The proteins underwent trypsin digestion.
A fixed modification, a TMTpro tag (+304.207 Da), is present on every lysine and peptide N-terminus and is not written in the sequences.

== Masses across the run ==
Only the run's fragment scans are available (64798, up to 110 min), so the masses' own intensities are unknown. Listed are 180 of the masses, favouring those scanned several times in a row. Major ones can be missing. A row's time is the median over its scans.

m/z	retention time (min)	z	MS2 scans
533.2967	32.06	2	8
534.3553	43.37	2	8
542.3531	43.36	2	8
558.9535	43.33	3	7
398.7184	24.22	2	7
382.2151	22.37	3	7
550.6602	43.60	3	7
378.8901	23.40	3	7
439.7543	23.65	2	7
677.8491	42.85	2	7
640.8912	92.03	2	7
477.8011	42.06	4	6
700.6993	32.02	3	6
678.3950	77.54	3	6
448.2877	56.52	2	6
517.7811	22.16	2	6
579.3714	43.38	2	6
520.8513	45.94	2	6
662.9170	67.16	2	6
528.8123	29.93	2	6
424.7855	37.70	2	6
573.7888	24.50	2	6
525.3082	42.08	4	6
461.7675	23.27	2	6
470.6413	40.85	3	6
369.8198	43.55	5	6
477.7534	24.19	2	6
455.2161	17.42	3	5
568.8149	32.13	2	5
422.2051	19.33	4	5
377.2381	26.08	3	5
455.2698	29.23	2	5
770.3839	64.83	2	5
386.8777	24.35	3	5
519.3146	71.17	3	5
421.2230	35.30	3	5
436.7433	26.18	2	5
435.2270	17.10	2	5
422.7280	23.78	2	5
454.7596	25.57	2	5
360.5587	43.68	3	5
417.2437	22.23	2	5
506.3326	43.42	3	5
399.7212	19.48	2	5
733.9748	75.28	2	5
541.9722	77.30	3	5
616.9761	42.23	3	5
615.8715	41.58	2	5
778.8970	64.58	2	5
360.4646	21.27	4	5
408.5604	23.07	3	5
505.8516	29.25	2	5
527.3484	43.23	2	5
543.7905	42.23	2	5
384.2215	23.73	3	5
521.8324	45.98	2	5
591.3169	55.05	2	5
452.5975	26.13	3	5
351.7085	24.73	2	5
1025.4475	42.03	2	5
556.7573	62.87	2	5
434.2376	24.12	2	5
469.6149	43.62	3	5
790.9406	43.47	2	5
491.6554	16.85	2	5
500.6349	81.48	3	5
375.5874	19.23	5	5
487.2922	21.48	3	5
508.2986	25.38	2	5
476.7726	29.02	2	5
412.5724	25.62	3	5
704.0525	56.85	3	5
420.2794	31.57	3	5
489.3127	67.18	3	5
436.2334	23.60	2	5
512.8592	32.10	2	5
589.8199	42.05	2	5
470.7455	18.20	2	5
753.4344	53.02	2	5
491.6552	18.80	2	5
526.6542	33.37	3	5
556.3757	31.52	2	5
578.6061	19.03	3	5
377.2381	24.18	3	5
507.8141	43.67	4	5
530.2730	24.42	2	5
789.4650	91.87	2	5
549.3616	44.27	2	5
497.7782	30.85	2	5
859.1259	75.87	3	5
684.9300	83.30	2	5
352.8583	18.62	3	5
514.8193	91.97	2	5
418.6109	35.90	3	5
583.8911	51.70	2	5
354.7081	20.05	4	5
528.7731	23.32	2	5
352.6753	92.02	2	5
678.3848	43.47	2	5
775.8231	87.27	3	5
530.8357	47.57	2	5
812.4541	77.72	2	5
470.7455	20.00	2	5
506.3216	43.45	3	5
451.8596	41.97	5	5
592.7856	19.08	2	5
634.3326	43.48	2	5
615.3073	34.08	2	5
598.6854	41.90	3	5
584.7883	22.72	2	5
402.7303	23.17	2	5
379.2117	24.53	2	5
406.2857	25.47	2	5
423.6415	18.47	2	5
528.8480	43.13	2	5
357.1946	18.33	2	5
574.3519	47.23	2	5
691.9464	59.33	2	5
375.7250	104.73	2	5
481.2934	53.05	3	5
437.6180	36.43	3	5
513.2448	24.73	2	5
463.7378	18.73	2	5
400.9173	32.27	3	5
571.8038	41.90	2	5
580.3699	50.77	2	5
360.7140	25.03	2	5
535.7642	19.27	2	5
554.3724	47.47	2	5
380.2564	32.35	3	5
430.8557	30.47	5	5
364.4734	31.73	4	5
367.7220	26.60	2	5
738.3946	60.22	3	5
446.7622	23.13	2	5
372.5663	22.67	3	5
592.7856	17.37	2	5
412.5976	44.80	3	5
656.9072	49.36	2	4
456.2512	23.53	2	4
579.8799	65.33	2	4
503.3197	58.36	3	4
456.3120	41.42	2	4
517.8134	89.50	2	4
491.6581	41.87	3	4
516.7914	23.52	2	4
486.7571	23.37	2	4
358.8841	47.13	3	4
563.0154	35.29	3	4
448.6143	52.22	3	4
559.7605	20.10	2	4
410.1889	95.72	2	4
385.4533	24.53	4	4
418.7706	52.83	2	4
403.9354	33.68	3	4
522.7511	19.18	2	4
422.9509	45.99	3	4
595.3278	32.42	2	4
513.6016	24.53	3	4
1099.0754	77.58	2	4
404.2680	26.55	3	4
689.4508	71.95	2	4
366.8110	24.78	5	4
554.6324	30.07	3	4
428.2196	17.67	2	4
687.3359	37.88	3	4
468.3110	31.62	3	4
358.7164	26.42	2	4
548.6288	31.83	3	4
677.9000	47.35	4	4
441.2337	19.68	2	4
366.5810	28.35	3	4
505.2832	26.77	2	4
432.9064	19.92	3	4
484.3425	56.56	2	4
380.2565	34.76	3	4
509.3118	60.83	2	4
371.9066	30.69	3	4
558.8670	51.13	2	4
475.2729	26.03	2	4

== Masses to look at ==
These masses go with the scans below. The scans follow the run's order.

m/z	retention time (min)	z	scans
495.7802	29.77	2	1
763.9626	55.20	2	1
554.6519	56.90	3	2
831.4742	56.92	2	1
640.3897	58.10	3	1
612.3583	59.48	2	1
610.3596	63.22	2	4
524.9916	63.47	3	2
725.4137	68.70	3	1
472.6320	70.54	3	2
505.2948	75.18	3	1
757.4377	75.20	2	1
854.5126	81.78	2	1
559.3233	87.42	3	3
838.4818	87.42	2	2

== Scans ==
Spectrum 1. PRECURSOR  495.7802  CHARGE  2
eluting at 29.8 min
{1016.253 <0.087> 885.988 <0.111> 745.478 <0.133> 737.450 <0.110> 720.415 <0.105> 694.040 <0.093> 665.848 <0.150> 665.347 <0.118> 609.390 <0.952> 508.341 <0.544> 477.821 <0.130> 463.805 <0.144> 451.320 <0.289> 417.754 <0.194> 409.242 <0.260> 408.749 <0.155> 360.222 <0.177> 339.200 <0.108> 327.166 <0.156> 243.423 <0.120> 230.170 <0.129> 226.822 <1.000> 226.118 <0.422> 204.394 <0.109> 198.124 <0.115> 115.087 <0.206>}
Peak labels: nothing assigned
Sequence: unidentified

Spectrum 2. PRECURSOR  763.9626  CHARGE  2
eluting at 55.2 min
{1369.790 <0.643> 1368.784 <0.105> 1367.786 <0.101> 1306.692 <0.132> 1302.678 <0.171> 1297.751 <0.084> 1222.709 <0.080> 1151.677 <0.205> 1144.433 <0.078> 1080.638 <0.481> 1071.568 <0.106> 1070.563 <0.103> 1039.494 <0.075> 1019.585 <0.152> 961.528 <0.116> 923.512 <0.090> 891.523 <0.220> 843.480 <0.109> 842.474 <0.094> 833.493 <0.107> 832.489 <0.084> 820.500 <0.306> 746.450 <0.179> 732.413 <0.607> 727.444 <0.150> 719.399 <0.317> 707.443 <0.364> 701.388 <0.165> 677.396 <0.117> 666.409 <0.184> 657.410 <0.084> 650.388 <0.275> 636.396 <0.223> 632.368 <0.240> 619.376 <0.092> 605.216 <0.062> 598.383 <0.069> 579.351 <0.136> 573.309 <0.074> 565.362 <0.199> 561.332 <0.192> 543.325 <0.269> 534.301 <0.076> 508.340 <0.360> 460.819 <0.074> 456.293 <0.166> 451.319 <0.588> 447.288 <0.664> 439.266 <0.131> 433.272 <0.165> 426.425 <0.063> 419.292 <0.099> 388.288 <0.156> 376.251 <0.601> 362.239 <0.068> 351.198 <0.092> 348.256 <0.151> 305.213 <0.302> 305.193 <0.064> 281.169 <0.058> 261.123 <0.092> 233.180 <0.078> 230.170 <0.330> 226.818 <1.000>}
Peak labels:
- 447.29: b2
- 376.25: b1
- 451.32: y1
- 1080.64: y7
- 707.44: y4
- 508.34: y2
- 820.50: b5
- 305.21: tag ion
- 636.40: y3
- 891.52: b6
- 1151.68: y8
- 1019.59: b7
- 348.26: a1
- 419.29: a2
- 619.38: y3-NH3
Sequence: AAPYLAQGK [very strong]
Looks chimeric with: QQASLEEQNNDALSPAIR/3 at m/z 763.40, with y4 456.29, y5 543.33, b2 561.33, b3 632.37, b4 719.40, y7 727.44, b5 832.49, y8 842.47, b6 961.53, y10 1070.56

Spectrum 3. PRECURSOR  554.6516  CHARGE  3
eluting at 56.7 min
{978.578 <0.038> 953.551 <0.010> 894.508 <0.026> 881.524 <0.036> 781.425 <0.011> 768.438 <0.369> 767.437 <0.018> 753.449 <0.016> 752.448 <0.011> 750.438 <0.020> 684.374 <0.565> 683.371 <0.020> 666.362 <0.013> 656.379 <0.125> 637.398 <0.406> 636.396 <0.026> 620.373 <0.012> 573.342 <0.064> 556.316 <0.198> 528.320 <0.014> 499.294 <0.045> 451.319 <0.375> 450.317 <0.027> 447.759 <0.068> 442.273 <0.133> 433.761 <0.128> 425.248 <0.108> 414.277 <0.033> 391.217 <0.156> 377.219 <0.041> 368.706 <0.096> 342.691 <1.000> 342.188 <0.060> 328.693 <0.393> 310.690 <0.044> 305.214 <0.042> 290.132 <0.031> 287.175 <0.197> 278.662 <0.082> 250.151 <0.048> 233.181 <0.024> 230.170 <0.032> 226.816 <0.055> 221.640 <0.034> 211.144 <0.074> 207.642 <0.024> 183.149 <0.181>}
Peak labels:
- 342.69: b4²⁺
- 684.37: b4
- 637.40: y2
- 451.32: y1
- 768.44: y3
- 556.32: b3
- 183.15: internal PI-CO
- 391.22: b5²⁺
- 442.27: b1
- 656.38: a4
- 278.66: b3²⁺
- 211.14: internal PI
- 447.76: b6²⁺
- 250.15: b2²⁺
- 499.29: b2
- 310.69: y2-NH3²⁺
- 305.21: tag ion
- 978.58: y5
- 881.52: y4
- 221.64: b1²⁺
- 414.28: a1
- 894.51: b6
- 528.32: a3
- 666.36: b4-H2O
- 620.37: y2-NH3
- 781.43: b5
Sequence: HGGQPIMWK [very strong]

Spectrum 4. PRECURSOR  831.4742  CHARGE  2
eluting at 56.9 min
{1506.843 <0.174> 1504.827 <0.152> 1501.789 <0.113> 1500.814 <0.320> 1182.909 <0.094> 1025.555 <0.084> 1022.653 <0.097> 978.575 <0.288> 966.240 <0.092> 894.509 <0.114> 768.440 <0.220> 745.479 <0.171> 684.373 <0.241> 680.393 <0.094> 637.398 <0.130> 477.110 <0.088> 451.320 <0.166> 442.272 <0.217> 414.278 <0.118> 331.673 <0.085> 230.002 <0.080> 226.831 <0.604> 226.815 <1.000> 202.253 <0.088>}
Same neutral mass as scan 3, in a different charge state and at about the same time. The peaks in common include scan 3's b1, b4, b6, y1, y2, y3 and y5.
Peak labels:
- 978.58: y5
- 684.37: b4
- 768.44: y3
- 442.27: b1
- 451.32: y1
- 637.40: y2
- 414.28: a1
- 894.51: b6
- 1025.56: b7
Sequence: HGGQPIMWK [very strong]

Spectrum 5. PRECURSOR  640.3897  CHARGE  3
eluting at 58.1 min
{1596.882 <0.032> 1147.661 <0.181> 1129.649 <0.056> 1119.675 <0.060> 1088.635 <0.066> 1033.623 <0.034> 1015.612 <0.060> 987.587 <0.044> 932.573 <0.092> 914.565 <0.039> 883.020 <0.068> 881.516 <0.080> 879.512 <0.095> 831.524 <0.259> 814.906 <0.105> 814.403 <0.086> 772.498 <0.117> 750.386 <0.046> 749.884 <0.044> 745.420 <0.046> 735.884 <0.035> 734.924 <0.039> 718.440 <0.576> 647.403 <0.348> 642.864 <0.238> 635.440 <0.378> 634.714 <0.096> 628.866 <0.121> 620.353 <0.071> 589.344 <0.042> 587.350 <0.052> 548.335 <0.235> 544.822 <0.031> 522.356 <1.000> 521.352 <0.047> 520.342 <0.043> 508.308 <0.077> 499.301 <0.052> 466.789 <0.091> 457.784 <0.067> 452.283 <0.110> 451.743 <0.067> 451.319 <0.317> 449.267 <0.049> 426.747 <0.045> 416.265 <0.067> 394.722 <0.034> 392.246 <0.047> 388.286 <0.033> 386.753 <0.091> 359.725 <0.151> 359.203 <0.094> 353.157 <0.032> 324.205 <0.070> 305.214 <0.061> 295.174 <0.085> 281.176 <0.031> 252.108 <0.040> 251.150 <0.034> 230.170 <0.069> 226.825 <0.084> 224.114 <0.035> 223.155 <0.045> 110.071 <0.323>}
Peak labels:
- 522.36: y2
- 718.44: b5
- 635.44: y3
- 647.40: b4
- 110.07: imm(H)
- 451.32: y1
- 831.52: b6
- 642.86: b10²⁺
- 548.34: b3
- 1147.66: b9
- 772.50: y4
- 634.71: precursor-NH3³⁺
- 932.57: b7
- 386.75: y4²⁺
- 1088.64: y7
- 305.21: tag ion
- 1015.61: b8-H2O
- 1129.65: b9-H2O
- 449.27: b2
- 392.25: b1
- 223.16: internal HI-CO
- 987.59: y6
- 520.34: a3
- 252.11: internal NH
- 734.92: b12²⁺
- 914.57: b7-H2O
- 224.11: internal NH-CO
- 251.15: internal HI
- 1033.62: b8
- 353.16: internal TNH
- 544.82: y7²⁺
Sequence: SGVVAITTNHIAK [very strong]

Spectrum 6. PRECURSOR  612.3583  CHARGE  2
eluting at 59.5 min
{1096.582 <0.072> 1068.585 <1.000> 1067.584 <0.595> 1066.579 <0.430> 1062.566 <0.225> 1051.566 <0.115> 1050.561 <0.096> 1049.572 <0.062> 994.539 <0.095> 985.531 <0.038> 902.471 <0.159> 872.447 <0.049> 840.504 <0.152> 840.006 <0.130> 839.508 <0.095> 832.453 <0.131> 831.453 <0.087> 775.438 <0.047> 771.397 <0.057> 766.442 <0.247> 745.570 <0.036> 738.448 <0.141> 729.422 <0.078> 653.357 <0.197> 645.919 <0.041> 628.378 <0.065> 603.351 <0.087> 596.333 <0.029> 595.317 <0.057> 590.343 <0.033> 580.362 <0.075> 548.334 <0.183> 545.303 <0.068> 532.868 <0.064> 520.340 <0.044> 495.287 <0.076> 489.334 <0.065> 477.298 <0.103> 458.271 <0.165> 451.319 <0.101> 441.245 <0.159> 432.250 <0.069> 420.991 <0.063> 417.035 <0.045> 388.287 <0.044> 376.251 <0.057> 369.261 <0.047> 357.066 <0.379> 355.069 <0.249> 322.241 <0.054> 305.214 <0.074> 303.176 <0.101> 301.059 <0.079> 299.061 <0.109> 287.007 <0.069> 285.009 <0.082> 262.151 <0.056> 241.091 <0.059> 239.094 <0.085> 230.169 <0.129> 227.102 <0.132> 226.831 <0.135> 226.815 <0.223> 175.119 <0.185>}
Peak labels:
- 766.44: b4
- 653.36: b3
- 175.12: y1
- 458.27: y4
- 441.25: y4-NH3
- 738.45: a4
- 603.35: precursor-H2O²⁺
- 729.42: y7
- 495.29: b1
- 305.21: tag ion
- 628.38: y6
- 262.15: y2
- 596.33: b2
Sequence: W(+3.99)TGIPVSR [strong]

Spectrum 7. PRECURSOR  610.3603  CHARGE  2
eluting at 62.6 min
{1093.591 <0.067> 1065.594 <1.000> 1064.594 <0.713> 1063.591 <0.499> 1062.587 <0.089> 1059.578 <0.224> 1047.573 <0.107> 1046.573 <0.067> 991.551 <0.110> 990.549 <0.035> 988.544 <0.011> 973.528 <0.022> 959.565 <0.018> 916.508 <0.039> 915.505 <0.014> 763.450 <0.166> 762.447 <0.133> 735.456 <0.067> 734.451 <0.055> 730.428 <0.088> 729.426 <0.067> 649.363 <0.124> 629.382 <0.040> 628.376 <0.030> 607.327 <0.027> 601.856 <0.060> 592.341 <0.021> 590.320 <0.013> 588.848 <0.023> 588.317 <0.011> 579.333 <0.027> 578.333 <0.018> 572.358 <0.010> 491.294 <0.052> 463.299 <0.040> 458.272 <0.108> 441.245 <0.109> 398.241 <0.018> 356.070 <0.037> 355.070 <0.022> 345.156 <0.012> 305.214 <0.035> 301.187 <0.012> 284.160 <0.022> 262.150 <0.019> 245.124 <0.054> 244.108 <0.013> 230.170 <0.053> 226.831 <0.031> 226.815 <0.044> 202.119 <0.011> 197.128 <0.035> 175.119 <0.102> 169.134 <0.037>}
Compared with scan 6, this peptide measures about 4.00 Da lighter. Shared peaks include scan 6's y1, y2, y4, y6 and y7. Shifted by that mass: scan 6's b1 to 491.29, b2 to 592.34, b3 to 649.36, b4 to 762.45.
Peak labels:
- 762.45: b4
- 649.36: b3
- 441.25: y4-NH3
- 458.27: y4
- 175.12: y1
- 729.43: y7
- 734.45: a4
- 245.12: y2-NH3
- 491.29: b1
- 463.30: a1
- 305.21: tag ion
- 628.38: y6
- 592.34: b2
- 262.15: y2
Sequence: WTGIPVSR [very strong]

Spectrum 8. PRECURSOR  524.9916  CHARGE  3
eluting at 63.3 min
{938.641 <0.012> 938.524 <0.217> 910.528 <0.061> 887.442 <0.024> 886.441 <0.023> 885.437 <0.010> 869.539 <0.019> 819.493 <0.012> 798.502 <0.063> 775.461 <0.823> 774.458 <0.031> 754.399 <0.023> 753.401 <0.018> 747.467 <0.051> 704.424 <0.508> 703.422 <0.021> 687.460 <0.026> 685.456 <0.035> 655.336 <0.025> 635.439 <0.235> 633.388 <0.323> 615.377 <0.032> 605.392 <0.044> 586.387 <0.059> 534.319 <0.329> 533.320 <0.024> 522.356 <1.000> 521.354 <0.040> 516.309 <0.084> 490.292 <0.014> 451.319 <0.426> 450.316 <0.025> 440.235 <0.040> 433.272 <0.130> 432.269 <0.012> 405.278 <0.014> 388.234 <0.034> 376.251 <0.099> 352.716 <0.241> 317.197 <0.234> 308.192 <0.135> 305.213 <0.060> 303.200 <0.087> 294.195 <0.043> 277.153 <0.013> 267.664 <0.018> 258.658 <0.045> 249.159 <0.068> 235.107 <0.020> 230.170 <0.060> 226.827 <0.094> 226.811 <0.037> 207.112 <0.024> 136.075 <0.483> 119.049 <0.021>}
Peak labels:
- 522.36: y2
- 775.46: b5
- 704.42: b4
- 136.08: imm(Y)
- 451.32: y1
- 534.32: b2
- 633.39: b3
- 635.44: y3
- 938.52: b6
- 433.27: b1
- 516.31: b2-H2O
- 249.16: internal YI-CO
- 798.50: y4
- 910.53: a6
- 305.21: tag ion
- 747.47: a5
- 605.39: a3
- 615.38: b3-H2O
- 207.11: internal AY-CO
- 235.11: internal AY
- 869.54: y5
- 405.28: a1
- 277.15: internal YI
Sequence: QTVAAYIAK [very strong]
Looks chimeric with: APLVMVVDHQR/3 at m/z 523.63, with y3 440.24, b3 586.39, b4 685.46, y6 753.40

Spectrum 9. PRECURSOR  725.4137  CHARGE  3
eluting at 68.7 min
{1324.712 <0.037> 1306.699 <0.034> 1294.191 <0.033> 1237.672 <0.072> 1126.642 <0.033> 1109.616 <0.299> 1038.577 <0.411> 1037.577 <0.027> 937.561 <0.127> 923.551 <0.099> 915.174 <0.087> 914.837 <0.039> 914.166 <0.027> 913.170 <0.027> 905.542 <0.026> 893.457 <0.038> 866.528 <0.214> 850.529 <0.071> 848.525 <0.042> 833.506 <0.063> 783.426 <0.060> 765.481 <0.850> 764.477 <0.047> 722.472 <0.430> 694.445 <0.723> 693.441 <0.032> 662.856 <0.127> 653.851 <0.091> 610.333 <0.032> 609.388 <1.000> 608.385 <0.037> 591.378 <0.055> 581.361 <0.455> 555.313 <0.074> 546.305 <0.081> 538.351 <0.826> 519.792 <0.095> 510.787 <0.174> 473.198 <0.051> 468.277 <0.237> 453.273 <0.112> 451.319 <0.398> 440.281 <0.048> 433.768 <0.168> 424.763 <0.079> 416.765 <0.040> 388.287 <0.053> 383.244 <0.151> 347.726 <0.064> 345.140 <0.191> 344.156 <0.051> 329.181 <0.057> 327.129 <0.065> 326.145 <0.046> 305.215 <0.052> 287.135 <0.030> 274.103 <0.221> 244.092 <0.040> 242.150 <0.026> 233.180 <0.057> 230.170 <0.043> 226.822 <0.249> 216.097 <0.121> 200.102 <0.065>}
Peak labels:
- 609.39: y3
- 765.48: b4
- 538.35: y2
- 694.45: b3
- 581.36: b2
- 722.47: y4
- 1038.58: b7
- 451.32: y1
- 1109.62: b8
- 468.28: b1
- 274.10: internal TGD
- 866.53: b5
- 345.14: internal ATGD
- 937.56: y6
- 216.10: internal QS
- 923.55: b6
- 1237.67: b9
- 850.53: y5
- 200.10: internal AQ
- 833.51: y5-NH3
- 329.18: internal SQL
- 591.38: y3-H2O
- 305.22: tag ion
- 344.16: internal QSQ
- 440.28: a1
- 326.15: internal QSQ-H2O
- 848.53: b5-H2O
- 244.09: internal GDA
- 416.77: y5-H2O²⁺
- 1324.71: b10
- 1306.70: b10-H2O
- 287.14: internal AQS
- 242.15: internal QL
- 905.54: b6-H2O
Sequence: YILATGDAQSQLASK [very strong]

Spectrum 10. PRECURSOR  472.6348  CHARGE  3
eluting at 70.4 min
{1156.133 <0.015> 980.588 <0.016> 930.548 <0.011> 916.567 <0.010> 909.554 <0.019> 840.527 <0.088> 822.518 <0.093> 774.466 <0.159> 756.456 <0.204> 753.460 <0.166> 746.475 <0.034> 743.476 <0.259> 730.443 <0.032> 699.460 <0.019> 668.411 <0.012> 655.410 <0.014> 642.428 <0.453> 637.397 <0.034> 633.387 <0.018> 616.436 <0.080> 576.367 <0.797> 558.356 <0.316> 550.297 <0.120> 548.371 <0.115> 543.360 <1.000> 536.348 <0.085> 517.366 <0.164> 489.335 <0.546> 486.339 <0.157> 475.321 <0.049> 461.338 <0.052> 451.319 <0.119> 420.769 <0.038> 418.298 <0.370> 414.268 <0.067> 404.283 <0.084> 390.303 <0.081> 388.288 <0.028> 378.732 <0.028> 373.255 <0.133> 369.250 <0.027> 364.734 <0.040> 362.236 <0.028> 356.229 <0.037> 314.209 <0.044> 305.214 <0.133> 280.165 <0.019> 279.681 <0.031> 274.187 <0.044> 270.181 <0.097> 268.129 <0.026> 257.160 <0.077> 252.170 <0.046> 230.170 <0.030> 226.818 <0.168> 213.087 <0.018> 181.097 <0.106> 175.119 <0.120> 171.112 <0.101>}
Peak labels:
- 543.36: y5
- 576.37: b3
- 489.34: b2
- 642.43: y6
- 418.30: b1
- 558.36: b3-H2O
- 743.48: y7
- 756.46: b5-H2O
- 774.47: b5
- 486.34: y4
- 305.21: tag ion
- 373.26: y3
- 175.12: y1
- 548.37: a3
- 171.11: internal GL
- 270.18: internal VGL
- 822.52: y8-H2O
- 840.53: y8
- 390.30: a1
- 257.16: y2-NH3
- 461.34: a2
- 274.19: y2
- 420.77: y8²⁺
- 356.23: y3-NH3
- 746.48: a5
- 369.25: internal VGLV
- 909.55: y9-H2O
- 980.59: y10-H2O
- 655.41: b4-H2O
- 930.55: b7
Sequence: LASPTVGLVVR [very strong]

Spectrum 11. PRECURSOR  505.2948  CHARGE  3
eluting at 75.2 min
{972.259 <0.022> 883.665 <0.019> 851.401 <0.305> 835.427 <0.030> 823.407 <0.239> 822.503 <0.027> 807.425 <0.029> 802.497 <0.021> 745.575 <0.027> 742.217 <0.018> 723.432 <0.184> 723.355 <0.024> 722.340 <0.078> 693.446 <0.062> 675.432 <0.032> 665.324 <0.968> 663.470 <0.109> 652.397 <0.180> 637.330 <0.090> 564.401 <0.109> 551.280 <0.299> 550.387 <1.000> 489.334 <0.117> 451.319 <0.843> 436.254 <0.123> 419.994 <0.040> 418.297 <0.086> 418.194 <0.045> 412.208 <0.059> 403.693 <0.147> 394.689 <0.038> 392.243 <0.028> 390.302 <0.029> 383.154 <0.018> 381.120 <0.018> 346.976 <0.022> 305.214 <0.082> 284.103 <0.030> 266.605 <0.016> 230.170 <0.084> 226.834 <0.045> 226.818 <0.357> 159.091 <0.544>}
Peak labels:
- 550.39: y2
- 665.32: b3
- 451.32: y1
- 159.09: imm(W)
- 851.40: b4
- 551.28: b2
- 823.41: a4
- 436.25: b1
- 663.47: y3
- 637.33: a3
- 305.21: tag ion
Sequence: MDNWIVK [very strong]
Looks chimeric with: IAYAVELK/3 at m/z 505.65, with b2 489.33, y2 564.40, b3 652.40, y3 693.45, b4 723.43, b5 822.50

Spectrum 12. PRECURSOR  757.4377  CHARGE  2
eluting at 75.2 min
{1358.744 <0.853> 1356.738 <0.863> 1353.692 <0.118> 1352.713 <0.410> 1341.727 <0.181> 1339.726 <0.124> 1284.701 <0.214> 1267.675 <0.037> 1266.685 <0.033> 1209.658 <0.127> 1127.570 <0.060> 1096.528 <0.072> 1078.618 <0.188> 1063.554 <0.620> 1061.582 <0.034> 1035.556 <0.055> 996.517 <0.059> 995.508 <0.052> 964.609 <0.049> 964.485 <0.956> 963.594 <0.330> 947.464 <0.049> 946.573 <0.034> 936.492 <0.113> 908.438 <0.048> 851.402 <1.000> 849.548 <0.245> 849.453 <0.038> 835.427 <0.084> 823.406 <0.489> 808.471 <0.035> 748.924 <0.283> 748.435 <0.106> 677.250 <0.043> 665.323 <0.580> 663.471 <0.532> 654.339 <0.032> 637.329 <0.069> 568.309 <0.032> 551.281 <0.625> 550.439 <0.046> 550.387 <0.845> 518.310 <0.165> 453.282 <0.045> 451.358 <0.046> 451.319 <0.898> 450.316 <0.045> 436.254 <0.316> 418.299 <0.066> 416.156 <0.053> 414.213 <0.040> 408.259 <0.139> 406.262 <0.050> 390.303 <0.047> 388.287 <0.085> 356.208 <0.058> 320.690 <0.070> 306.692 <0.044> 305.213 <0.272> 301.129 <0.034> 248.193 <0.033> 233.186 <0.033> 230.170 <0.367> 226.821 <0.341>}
The same neutral mass as scan 11, at another charge and at about the same time. Shared peaks include scan 11's b1, b2, b3, b4, y1, y2 and y3.
Peak labels:
- 851.40: b4
- 964.49: b5
- 451.32: y1
- 550.39: y2
- 551.28: b2
- 1063.55: b6
- 665.32: b3
- 663.47: y3
- 823.41: a4
- 963.59: y5
- 436.25: b1
- 748.92: precursor-NH3²⁺
- 305.21: tag ion
- 849.55: y4
- 1078.62: y6
- 408.26: a1
- 936.49: a5
- 748.44: precursor-H2O²⁺
- 637.33: a3
- 1035.56: a6
- 416.16: internal DNW
- 947.46: b5-NH3
- 414.21: internal NWI
- 946.57: y5-NH3
- 301.13: internal NW
Sequence: MDNWIVK [very strong]

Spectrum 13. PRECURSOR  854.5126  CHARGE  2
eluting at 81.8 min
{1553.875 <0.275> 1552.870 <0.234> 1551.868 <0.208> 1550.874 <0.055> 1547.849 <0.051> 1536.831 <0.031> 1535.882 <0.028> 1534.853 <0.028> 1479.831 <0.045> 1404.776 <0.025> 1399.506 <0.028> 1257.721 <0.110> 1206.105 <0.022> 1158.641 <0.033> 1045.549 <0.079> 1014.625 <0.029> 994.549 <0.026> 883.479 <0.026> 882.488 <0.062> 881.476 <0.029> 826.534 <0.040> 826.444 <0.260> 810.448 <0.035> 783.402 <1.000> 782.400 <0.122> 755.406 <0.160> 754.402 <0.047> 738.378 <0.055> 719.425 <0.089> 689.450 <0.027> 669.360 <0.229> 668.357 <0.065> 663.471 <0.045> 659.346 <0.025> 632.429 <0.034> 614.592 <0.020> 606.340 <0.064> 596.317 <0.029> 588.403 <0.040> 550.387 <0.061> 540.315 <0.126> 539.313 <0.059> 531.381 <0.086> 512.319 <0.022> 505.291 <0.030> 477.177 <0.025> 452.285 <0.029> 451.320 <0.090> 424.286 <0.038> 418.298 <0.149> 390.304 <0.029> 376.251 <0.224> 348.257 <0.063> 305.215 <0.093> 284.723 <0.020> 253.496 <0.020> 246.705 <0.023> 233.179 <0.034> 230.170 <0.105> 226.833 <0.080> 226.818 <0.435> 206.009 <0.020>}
Peak labels:
- 376.25: b1
- 305.22: tag ion
- 451.32: y1
- 719.43: b4
- 1045.55: b6
- 606.34: b3
- 348.26: a1
- 882.49: b5
- 550.39: y2
- 663.47: y3
- 826.53: y4
- 1158.64: b7
- 505.29: b2
Sequence: AETLYYIVK [very strong]
Looks chimeric with: FGGESVLAGSIIVR/2 at m/z 855.00, with b5 782.40, b7 994.55, y10 1014.63, y13 1257.72

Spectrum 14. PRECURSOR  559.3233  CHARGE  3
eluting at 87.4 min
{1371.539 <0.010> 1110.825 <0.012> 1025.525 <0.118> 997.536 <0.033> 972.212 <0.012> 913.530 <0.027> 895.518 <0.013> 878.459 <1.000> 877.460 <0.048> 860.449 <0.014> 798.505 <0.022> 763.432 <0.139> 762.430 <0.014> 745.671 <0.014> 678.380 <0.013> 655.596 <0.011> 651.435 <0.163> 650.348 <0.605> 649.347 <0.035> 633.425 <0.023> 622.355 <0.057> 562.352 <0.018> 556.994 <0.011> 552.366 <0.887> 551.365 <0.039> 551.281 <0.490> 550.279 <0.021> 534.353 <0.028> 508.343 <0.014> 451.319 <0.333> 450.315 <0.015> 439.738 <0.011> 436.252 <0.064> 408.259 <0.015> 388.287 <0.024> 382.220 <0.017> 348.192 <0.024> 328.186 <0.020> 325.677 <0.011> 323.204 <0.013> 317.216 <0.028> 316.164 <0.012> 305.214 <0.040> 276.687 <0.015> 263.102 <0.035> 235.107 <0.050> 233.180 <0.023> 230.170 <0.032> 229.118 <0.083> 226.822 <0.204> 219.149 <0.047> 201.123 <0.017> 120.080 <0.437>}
Peak labels:
- 878.46: b5
- 552.37: y2
- 650.35: b3
- 551.28: b2
- 120.08: imm(F)
- 451.32: y1
- 651.44: y3
- 763.43: b4
- 1025.53: b6
- 229.12: internal LD
- 436.25: b1
- 622.36: a3
- 235.11: internal DF-CO
- 305.21: tag ion
- 263.10: internal DF
- 997.54: a6
- 534.35: y2-H2O
- 317.22: y3-H2O²⁺
- 913.53: y5
- 348.19: internal FVT
- 633.43: y3-H2O
- 798.51: y4
- 328.19: internal DVL
- 201.12: internal VT
- 408.26: a1
- 276.69: y2²⁺
- 860.45: b5-H2O
- 895.52: y5-H2O
Sequence: MDVLDFVTK [very strong]

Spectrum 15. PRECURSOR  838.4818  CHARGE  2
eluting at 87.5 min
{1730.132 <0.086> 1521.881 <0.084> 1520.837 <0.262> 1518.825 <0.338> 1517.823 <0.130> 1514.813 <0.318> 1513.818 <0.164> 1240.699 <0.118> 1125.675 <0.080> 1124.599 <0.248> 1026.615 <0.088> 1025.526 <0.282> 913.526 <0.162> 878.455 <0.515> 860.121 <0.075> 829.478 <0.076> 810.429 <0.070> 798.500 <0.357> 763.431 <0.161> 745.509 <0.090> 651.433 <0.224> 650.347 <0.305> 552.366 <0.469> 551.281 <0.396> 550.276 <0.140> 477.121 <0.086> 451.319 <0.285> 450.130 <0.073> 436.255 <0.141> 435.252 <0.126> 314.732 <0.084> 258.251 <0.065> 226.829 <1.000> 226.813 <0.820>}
The same neutral mass as scan 14, at another charge and at about the same time. The peaks in common include that scan's b4, b5, b6, y1, y2, y3, y4 and y5.
Peak labels:
- 878.46: b5
- 552.37: y2
- 551.28: b2
- 798.50: y4
- 650.35: b3
- 451.32: y1
- 1025.53: b6
- 1124.60: b7
- 651.43: y3
- 913.53: y5
- 763.43: b4
- 436.26: b1
- 1240.70: y8
- 1026.62: y6
- 1125.68: y7
- 829.48: precursor-H2O²⁺
Sequence: MDVLDFVTK [very strong]

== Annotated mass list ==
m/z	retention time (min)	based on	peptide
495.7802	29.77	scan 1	unknown
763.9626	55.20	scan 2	AAPYLAQGK
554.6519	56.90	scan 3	HGGQPIMWK
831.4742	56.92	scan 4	HGGQPIMWK
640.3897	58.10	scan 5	SGVVAITTNHIAK
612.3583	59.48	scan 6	W(+3.99)TGIPVSR
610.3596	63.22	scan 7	WTGIPVSR
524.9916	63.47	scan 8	QTVAAYIAK
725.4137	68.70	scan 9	YILATGDAQSQLASK
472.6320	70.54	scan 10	LASPTVGLVVR
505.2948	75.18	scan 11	MDNWIVK
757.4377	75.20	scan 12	MDNWIVK
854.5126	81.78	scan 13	AETLYYIVK
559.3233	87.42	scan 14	MDVLDFVTK
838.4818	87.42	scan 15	MDVLDFVTK